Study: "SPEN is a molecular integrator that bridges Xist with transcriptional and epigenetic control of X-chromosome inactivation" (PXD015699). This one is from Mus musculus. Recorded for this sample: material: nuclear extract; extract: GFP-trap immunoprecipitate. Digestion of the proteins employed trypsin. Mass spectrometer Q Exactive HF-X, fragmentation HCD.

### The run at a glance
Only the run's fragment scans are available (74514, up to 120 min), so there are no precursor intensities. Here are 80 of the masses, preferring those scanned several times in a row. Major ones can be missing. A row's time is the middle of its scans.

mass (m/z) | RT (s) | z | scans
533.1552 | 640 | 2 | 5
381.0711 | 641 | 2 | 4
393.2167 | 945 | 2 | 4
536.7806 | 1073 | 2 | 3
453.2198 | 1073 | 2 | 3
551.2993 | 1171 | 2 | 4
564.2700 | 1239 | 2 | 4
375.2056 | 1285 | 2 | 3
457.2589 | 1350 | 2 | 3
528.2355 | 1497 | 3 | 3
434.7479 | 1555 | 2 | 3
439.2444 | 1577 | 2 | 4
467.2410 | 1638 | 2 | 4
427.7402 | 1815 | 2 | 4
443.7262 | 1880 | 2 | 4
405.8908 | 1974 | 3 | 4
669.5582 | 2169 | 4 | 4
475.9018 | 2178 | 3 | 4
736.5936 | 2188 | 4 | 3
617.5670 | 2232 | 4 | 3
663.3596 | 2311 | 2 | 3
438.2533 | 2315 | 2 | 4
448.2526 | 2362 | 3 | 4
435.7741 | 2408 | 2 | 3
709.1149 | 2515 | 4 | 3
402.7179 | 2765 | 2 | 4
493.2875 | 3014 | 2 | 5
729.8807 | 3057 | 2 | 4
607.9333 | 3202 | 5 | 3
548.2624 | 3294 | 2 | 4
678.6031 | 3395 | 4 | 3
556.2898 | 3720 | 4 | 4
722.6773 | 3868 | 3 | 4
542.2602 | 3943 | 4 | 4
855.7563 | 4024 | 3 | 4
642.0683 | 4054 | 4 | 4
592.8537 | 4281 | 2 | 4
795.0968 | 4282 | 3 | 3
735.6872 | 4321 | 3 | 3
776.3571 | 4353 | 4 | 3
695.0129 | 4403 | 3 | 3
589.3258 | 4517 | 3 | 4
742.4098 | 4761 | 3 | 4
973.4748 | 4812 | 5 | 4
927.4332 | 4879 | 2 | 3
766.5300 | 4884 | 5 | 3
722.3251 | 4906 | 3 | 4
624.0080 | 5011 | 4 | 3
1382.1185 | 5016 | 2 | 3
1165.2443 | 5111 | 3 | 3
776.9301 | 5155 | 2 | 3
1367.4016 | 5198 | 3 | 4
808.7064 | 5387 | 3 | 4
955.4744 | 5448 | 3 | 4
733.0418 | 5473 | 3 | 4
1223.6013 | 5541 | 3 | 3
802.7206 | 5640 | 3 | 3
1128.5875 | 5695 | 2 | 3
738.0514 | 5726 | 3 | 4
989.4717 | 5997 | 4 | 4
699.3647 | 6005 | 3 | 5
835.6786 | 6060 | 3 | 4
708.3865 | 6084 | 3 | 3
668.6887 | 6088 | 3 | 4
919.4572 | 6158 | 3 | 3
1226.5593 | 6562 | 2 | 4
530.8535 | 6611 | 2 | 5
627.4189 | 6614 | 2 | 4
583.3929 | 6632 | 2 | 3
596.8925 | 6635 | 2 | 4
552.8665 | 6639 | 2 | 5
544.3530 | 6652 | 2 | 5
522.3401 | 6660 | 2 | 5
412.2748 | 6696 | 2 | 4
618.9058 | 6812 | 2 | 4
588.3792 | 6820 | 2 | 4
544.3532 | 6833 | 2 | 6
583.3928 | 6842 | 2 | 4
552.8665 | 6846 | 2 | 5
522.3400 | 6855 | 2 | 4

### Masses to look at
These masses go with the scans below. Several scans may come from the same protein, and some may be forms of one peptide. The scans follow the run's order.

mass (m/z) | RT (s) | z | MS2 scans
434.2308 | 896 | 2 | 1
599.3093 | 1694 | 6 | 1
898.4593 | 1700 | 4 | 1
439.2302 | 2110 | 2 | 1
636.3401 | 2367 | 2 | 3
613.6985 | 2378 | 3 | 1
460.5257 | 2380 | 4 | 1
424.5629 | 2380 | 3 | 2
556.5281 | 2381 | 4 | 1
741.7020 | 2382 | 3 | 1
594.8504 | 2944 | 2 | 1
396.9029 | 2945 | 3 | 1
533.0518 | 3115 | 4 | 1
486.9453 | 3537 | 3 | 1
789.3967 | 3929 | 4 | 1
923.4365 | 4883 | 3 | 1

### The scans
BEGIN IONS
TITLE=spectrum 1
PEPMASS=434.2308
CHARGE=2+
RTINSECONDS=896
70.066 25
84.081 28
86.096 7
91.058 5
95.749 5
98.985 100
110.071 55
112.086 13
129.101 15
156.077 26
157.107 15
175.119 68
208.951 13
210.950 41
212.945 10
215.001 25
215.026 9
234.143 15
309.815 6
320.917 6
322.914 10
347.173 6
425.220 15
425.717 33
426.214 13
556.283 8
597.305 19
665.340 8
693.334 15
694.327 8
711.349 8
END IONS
Matched peaks: y_1 +R at 175.119 | y_5 at 597.305 | y_6 +N at 711.349 | b_5 at 556.283 | b_6 +H at 693.334 | b_6^2+ at 347.173 | y_1-18 at 157.107 | y_6-17 at 694.327 | a_6 at 665.340 | p-18^2+ at 425.220 | p-17^2+ at 425.717 | immonium P at 70.066 | immonium H at 110.071 | immonium R-17 at 112.086
First choice: RNPTSHR, 95%

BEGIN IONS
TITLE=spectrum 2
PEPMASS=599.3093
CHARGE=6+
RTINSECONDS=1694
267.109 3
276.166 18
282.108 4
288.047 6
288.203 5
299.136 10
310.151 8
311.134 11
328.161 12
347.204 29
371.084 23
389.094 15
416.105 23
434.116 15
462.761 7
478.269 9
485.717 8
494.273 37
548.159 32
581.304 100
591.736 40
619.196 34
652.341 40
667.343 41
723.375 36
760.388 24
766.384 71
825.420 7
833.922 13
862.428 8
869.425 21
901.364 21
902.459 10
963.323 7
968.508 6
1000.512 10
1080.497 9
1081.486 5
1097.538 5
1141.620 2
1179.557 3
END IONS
Matched peaks: y_7^2+ at 462.761 | y_14^2+ at 833.922 | y_15^2+ +H at 902.459 | y_17^2+ +PV at 1000.512 | y_17^3+ at 667.343 | y_19^3+ +PA at 723.375 | b_3 +QAQ at 328.161 | b_11 at 1097.538 | y_14-17^2+ at 825.420 | b_3-18 at 310.151 | b_3-17 at 311.134 | b_11-17 at 1080.497 | b_12-17 at 1179.557
First choice: QAQPSSKPASDVVQPAPVHTQGQVNDENRRPPR, 60%

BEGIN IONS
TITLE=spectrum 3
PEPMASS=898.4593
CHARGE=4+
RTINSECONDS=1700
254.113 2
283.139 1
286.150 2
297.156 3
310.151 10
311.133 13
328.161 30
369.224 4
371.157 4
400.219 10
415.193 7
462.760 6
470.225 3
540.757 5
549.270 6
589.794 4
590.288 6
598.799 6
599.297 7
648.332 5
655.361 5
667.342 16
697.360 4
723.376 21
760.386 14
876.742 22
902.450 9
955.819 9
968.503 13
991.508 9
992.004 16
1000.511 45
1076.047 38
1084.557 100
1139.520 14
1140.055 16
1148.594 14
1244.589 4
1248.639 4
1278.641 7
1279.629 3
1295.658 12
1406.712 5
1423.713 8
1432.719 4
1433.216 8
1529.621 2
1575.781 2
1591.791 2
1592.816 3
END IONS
Matched peaks: y_3 +PPR at 369.224 | y_7^2+ at 462.760 | y_15^2+ at 902.450 | y_17^2+ +PV at 1000.511 | y_17^3+ at 667.342 | y_19^2+ +PA at 1084.557 | y_19^3+ at 723.376 | y_20^2+ +Q at 1148.594 | y_26^2+ at 1432.719 | b_3 +QAQ at 328.161 | b_11^2+ at 549.270 | b_12^2+ +V at 598.799 | b_13 +V at 1295.658 | b_13^2+ at 648.332 | b_14 +Q at 1423.713 | b_16 +PA at 1591.791 | y_17-18^2+ at 991.508 | y_17-17^2+ at 992.004 | y_19-17^2+ at 1076.047 | b_3-18 at 310.151 | b_3-17 at 311.133 | b_11-17^2+ at 540.757 | b_12-18^2+ at 589.794 | b_12-17^2+ at 590.288 | b_13-17 at 1278.641 | int(AQP) at 297.156 | int(PASD) at 371.157 | int(PSSK) at 400.219 | int(TQGQ) at 415.193 | int(PASDV) at 470.225 | b_12^2+ 13C at 599.297 | y_26^2+ 13C at 1433.216
First choice: QAQPSSKPASDVVQPAPVHTQGQVNDENRRPPR, 90%

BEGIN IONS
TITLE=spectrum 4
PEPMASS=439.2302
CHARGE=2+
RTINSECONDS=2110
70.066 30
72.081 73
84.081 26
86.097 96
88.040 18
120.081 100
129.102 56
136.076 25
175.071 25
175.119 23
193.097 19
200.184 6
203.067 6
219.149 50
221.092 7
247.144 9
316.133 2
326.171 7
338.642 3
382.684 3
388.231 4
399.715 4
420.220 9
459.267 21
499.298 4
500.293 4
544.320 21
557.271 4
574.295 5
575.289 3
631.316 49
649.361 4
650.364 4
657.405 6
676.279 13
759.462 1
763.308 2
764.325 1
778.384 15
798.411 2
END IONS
Matched peaks: y_1 +R at 175.119 | y_4 +GNL at 459.267 | y_5 +D at 574.295 | y_6 +G at 631.316 | y_7 +F at 778.384 | b_2 +VF at 247.144 | y_5-17 at 557.271 | a_2 at 219.149 | immonium V at 72.081 | immonium L/I at 86.097 | immonium D at 88.040 | immonium F at 120.081
First choice: VFGDGNLR, 99%

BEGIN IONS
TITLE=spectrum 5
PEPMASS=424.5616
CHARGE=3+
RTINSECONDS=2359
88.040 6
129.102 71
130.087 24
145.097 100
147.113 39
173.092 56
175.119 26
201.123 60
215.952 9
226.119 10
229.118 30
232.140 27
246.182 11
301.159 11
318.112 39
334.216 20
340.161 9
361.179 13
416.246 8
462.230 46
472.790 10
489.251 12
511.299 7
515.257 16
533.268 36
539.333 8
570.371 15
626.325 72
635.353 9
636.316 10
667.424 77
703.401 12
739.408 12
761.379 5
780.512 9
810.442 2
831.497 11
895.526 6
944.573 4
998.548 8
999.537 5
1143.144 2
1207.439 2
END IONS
Matched peaks: y_1 +R at 175.119 | y_2 +G at 232.140 | y_3 +E at 361.179 | y_4 +T at 462.230 | y_5 +A at 533.268 | y_7 +DL at 761.379 | b_3 +GRS at 301.159 | b_5 +PL at 511.299 | b_6 +D at 626.325 | b_7 +L at 739.408 | b_8 +A at 810.442 | y_5-18 at 515.257 | immonium D at 88.040
First choice: GRSPLDLATEGR, 99%
Apparently also in the isolation window: TAVCDIPPRGLK, 3+, precursor 423.90. Ions: y_1 at 147.113 | b_2 at 173.092 | y_5 at 570.371 | y_6 at 667.424 | y_7 at 780.512 | y_9 at 998.548

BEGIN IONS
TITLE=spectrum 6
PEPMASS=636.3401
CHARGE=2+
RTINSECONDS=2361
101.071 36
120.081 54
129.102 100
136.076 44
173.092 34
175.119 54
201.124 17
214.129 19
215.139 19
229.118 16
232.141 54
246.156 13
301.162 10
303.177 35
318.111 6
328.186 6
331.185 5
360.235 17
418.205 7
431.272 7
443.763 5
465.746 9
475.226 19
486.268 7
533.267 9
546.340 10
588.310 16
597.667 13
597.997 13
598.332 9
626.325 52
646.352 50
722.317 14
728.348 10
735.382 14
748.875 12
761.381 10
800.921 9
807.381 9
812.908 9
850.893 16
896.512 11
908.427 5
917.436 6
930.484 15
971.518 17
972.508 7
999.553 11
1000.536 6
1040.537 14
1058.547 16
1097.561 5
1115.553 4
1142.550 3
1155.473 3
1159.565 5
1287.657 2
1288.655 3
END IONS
Same neutral mass as scan 5, at another charge and at about the same time. Recurring here: scan 5's b_3, b_6, y_1, y_2, y_5 and y_7.
Matched peaks: y_1 +R at 175.119 | y_2 +G at 232.141 | y_5 +ATE at 533.267 | y_6 +L at 646.352 | y_7 +D at 761.381 | y_9 +PL at 971.518 | y_10 +S at 1058.547 | b_2 +GR at 214.129 | b_3 +S at 301.162 | b_6 +PLD at 626.325 | b_10 at 1040.537 | b_11 +G at 1097.561 | a_6 at 598.332
First choice: GRSPLDLATEGR, 99%

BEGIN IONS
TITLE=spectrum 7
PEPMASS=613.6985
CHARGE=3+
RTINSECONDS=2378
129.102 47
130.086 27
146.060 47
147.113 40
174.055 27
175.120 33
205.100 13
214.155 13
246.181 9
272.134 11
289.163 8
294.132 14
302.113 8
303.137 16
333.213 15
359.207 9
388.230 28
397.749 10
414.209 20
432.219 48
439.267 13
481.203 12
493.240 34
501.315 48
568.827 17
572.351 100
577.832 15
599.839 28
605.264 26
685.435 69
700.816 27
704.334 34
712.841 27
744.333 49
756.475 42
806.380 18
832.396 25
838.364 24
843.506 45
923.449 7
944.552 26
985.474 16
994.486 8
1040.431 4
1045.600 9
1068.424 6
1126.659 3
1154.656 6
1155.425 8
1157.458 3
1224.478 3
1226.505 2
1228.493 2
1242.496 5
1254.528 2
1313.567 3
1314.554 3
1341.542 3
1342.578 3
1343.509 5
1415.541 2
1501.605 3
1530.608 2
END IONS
Matched peaks: y_1 +R at 175.120 | y_2 +N at 289.163 | y_3 +V at 388.230 | y_4 +L at 501.315 | y_5 +A at 572.351 | y_6 +L at 685.435 | y_7 +A at 756.475 | y_8 +S at 843.506 | y_9 +T at 944.552 | y_10 +T at 1045.600 | b_7^2+ at 397.749 | b_11 at 1154.656 | b_11^2+ at 577.832 | y_2-17 at 272.134 | b_8-18^2+ at 439.267 | b_11-18^2+ at 568.827 | a_11 at 1126.659
First choice: VLRKEPATTSALALVNR, 99%

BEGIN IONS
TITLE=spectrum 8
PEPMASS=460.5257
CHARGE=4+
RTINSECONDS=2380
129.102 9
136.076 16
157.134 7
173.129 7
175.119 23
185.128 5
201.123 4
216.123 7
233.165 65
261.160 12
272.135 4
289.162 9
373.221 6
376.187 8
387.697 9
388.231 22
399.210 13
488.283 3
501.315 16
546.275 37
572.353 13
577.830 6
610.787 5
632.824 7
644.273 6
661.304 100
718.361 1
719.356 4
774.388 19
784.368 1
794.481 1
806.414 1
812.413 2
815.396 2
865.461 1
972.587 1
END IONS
Same neutral mass as scan 7, in a different charge state and at about the same time. Shared peaks include scan 7's b_11^2+, y_1, y_2, y_3, y_4 and y_5.
Matched peaks: y_1 +R at 175.119 | y_2 +N at 289.162 | y_3 +V at 388.231 | y_4 +L at 501.315 | y_5 +A at 572.353 | b_11^2+ at 577.830 | y_2-17 at 272.135
First choice: VLRKEPATTSALALVNR, 90%
Apparently also in the isolation window: FLDFSHR, 2+, precursor 461.23. Ions: b_2 at 261.160 | b_3 at 376.187 | y_3 at 399.210 | y_4 at 546.275 | y_5 at 661.304 | y_6 at 774.388

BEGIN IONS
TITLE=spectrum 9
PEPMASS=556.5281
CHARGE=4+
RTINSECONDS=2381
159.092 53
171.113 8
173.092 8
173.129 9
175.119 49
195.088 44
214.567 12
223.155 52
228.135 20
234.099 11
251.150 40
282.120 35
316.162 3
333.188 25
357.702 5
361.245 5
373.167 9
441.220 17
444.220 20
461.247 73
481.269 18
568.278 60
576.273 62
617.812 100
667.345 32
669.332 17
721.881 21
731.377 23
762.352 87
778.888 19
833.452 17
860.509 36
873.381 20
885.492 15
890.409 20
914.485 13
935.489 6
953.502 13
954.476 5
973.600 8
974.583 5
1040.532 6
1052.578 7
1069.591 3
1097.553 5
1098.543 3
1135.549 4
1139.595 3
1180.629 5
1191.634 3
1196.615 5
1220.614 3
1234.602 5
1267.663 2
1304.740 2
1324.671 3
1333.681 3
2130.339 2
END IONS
Matched peaks: y_1 +R at 175.119 | y_3 +GT at 333.188 | y_4 +Q at 461.247 | y_5 +D at 576.273 | y_6 +W at 762.352 | y_7 +Q at 890.409 | b_2 +HG at 195.088 | b_3 +S at 282.120 | b_11 at 1135.549 | b_11^2+ at 568.278 | b_12^2+ +V at 617.812 | b_13 +V at 1333.681 | b_13^2+ at 667.345 | b_14^2+ +Q at 731.377 | y_3-17 at 316.162 | y_4-17 at 444.220 | y_6-17^2+ at 373.167 | y_7-17 at 873.381 | int(VQ) at 228.135 | immonium W at 159.092
First choice: HGSPSTPDRTVVVQWDQGTR, 99%

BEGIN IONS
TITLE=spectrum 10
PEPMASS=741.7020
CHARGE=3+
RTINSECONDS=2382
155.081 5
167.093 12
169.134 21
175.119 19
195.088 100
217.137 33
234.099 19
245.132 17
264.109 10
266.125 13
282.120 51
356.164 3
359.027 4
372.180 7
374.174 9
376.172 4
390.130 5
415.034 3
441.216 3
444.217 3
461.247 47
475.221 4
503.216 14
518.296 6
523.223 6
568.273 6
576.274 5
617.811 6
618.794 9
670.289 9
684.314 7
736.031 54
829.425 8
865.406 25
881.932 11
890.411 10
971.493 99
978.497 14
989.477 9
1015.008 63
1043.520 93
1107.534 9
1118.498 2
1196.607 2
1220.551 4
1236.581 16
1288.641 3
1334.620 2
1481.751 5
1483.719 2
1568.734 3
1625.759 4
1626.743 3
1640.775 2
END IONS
The same neutral mass as scan 9, in a different charge state and at about the same time. Recurring here: scan 9's b_2, b_3, b_11^2+, b_12^2+, y_1, y_4, y_5 and y_7.
Matched peaks: y_1 +R at 175.119 | y_4 +QGT at 461.247 | y_5 +D at 576.274 | y_7 +QW at 890.411 | y_8 +V at 989.477 | y_17^2+ at 971.493 | y_18^2+ +S at 1015.008 | y_19^2+ +G at 1043.520 | b_2 +HG at 195.088 | b_3 +S at 282.120 | b_11^2+ at 568.273 | b_12^2+ +V at 617.811 | b_16^2+ at 881.932 | y_4-17 at 444.217 | b_3-18 at 264.109 | a_2 at 167.093 | p-17^3+ at 736.031
First choice: HGSPSTPDRTVVVQWDQGTR, 99%
Apparently also in the isolation window: LMEEIMSEKENK, 2+, precursor 740.86. Ions: b_2 at 245.132 | b_3 at 374.174 | b_4 at 503.216 | y_4 at 518.296 | y_7 at 865.406 | y_8 at 978.497 | y_9 at 1107.534 | b_10 at 1220.551 | y_10 at 1236.581

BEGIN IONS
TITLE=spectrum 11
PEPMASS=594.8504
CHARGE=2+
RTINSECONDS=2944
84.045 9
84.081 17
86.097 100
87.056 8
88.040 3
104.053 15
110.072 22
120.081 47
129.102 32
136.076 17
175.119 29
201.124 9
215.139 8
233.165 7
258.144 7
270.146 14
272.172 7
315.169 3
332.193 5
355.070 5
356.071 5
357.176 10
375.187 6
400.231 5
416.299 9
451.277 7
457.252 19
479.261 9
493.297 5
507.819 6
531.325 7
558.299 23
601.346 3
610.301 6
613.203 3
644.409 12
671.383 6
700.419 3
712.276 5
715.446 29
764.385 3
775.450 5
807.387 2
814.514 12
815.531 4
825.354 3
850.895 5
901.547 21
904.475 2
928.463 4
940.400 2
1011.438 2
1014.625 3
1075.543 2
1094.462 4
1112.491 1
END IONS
Matched peaks: y_1 +R at 175.119 | y_3 +KL at 416.299 | y_4 +D at 531.325 | y_5 +L at 644.409 | y_6 +A at 715.446 | y_7 +V at 814.514 | y_8 +S at 901.547 | y_8^2+ at 451.277 | y_9 +L at 1014.625 | y_9^2+ at 507.819 | b_4 at 375.187 | b_3-18 at 270.146 | b_4-18 at 357.176 | int(SL) at 201.124 | int(SVA) at 258.144 | immonium K-17 at 84.081 | immonium L/I at 86.097 | immonium D at 88.040
First choice: SSLSVALDKLR, 99%

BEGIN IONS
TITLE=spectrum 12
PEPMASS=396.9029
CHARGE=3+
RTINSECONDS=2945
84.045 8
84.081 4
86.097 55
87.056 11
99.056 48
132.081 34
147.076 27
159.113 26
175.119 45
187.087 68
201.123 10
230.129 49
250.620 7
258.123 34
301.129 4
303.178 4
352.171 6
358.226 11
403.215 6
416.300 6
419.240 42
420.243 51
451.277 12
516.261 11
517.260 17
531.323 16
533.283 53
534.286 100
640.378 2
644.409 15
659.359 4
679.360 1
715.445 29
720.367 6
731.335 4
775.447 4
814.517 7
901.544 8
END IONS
Same neutral mass as scan 11, in a different charge state and at about the same time. The peaks in common include scan 11's y_1, y_3, y_4, y_5, y_6, y_7, y_8 and y_8^2+.
Matched peaks: y_1 +R at 175.119 | y_3 +KL at 416.300 | y_4 +D at 531.323 | y_5 +L at 644.409 | y_6 +A at 715.445 | y_6^2+ at 358.226 | y_7 +V at 814.517 | y_8 +S at 901.544 | y_8^2+ at 451.277 | a_2 at 147.076 | immonium K-17 at 84.081 | immonium L/I at 86.097
First choice: SSLSVALDKLR, 99%

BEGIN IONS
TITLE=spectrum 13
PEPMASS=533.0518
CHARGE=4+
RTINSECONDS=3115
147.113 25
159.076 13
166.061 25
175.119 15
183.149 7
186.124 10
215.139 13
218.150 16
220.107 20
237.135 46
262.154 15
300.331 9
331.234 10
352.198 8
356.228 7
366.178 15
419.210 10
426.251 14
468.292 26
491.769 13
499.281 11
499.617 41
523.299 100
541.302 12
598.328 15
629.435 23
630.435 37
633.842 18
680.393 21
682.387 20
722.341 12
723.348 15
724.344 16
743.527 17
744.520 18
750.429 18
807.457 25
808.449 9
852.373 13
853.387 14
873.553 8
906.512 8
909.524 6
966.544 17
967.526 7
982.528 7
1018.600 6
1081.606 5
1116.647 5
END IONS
Matched peaks: y_1 +R at 175.119 | y_4 +GPP at 426.251 | y_5 +P at 523.299 | y_5^2+ at 262.154 | y_7 +QV at 750.429 | b_9 at 982.528 | b_9^2+ at 491.769 | b_10 +V at 1081.606 | b_10^2+ at 541.302 | b_11^2+ +N at 598.328 | b_12^2+ +A at 633.842 | y_3-17 at 352.198
First choice: KLRPDGSEVVNAIQVPGPPR, 90%

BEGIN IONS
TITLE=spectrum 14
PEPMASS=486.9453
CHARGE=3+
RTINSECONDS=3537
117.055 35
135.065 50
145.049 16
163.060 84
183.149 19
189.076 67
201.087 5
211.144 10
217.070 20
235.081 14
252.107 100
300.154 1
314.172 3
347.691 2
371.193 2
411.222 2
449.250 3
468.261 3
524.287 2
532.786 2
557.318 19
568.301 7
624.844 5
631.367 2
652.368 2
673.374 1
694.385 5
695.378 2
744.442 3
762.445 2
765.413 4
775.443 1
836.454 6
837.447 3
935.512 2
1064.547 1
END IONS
Matched peaks: y_4 at 557.318 | y_5 +H at 694.385 | y_5^2+ at 347.691 | y_6 +A at 765.413 | y_7 +A at 836.454 | y_8 +V at 935.512 | y_8^2+ at 468.261 | y_9 +E at 1064.547 | y_9^2+ at 532.786 | y_10^2+ +A at 568.301 | y_11^2+ +L at 624.844 | y_12^2+ +P at 673.374 | y_12^3+ at 449.250 | b_2 +LP at 211.144 | a_2 at 183.149
First choice: LPLAEVAAHPWVR, 99%

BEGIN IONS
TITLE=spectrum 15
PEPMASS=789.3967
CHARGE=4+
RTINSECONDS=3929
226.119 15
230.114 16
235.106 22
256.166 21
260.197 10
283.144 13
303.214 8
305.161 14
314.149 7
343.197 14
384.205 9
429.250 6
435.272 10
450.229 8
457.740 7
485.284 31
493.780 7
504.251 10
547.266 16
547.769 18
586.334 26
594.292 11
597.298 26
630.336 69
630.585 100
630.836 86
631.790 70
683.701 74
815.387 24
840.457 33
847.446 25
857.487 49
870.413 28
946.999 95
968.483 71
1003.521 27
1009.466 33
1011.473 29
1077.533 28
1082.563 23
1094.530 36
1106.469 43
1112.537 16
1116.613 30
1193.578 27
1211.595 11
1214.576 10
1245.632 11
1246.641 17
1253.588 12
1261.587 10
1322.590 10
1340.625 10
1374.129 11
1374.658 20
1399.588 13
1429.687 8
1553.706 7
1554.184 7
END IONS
Matched peaks: y_3 +IFR at 435.272 | y_6 +EYI at 840.457 | y_7 +Y at 1003.521 | y_8 +I at 1116.613 | y_9 +E at 1245.632 | y_15^2+ at 946.999 | y_16^3+ +R at 683.701 | y_17^2+ +D at 1082.563 | b_2 +SF at 235.106 | b_10 at 1106.469 | b_11^2+ +R at 631.790 | b_16^3+ at 594.292 | b_21^3+ at 815.387 | y_2-17 at 305.161 | b_18-17^2+ at 1011.473 | y_9 13C at 1246.641
First choice: SFGTEDRPTDRPAPPREEIYEYIIFR, 90%

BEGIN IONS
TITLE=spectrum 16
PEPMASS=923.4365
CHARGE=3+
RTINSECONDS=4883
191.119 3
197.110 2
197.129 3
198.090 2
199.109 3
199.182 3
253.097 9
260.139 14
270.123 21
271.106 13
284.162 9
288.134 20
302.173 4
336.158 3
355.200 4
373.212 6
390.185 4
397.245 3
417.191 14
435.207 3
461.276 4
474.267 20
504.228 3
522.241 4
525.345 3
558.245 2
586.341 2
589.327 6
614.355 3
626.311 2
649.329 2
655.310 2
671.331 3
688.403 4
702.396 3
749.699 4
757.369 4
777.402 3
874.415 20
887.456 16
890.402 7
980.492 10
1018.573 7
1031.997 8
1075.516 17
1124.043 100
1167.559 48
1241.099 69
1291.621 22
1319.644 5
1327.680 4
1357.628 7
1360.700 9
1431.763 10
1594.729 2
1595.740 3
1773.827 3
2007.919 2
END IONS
Matched peaks: y_4 at 474.267 | y_8 at 887.456 | y_12 at 1357.628 | y_13^2+ +R at 757.369 | y_15^2+ +AY at 874.415 | y_17^2+ +LV at 980.492 | y_18^2+ +C at 1031.997 | y_19^2+ +S at 1075.516 | y_20^2+ +P at 1124.043 | y_21^2+ +S at 1167.559 | y_22^2+ +F at 1241.099 | y_23^2+ +T at 1291.621 | b_2 +WT at 288.134 | b_3 +F at 435.207 | b_4 +S at 522.241 | b_2-18 at 270.123 | b_3-18 at 417.191 | b_4-18 at 504.228 | a_2 at 260.139 | int(TFS) at 336.158
First choice: WTFSPSCLVAYRPEEDANLDVAER, 99%
Apparently also in the isolation window: ISTLAQLNCTLVQNLSK, 2+, precursor 923.51. Ions: b_3 at 302.173 | y_4 at 461.276 | b_6 at 614.355 | y_6 at 688.403 | y_13 at 1431.763

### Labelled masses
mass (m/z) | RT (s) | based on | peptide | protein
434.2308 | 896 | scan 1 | RNPTSHR | Lsm14b
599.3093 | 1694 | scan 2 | QAQPSSKPASDVVQPAPVHTQGQVNDENRRPPR (uncertain) | Lsm14b, if the peptide is right
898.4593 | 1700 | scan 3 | QAQPSSKPASDVVQPAPVHTQGQVNDENRRPPR | Lsm14b
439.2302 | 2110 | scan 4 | VFGDGNLR | Mib2
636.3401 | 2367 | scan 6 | GRSPLDLATEGR | Mib2
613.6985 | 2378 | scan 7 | VLRKEPATTSALALVNR | Aurkb
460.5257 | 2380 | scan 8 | VLRKEPATTSALALVNR | Aurkb
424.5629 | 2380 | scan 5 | GRSPLDLATEGR | Mib2
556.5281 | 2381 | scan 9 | HGSPSTPDRTVVVQWDQGTR | Mib2
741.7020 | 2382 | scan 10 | HGSPSTPDRTVVVQWDQGTR | Mib2
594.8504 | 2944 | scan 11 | SSLSVALDKLR | a variant or close relative of Mib2
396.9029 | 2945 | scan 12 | SSLSVALDKLR | a variant or close relative of Mib2
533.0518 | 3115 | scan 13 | KLRPDGSEVVNAIQVPGPPR | Mib2
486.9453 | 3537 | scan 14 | LPLAEVAAHPWVR | Aurkb
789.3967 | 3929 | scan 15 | SFGTEDRPTDRPAPPREEIYEYIIFR | Lsm14b
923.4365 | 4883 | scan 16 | WTFSPSCLVAYRPEEDANLDVAER | Mib2

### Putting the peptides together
- Scans 1, 3 and 15: 3 peptides of Protein LSM14 homolog B (Lsm14b, Q8CGC4). These scans cover residues 45-70, 189-221 and 373-379 of its 385 residues. Scan 2 may belong here too.
- Scans 4, 5, 6, 9, 10, 11, 12, 13 and 16: 6 peptides of E3 ubiquitin-protein ligase MIB2 (Mib2, Q8R516) or of its close relatives.
- Scans 7, 8 and 14: 2 peptides of Aurora kinase B (Aurkb, O70126). These scans cover residues 28-44 and 321-333 of its 345 residues.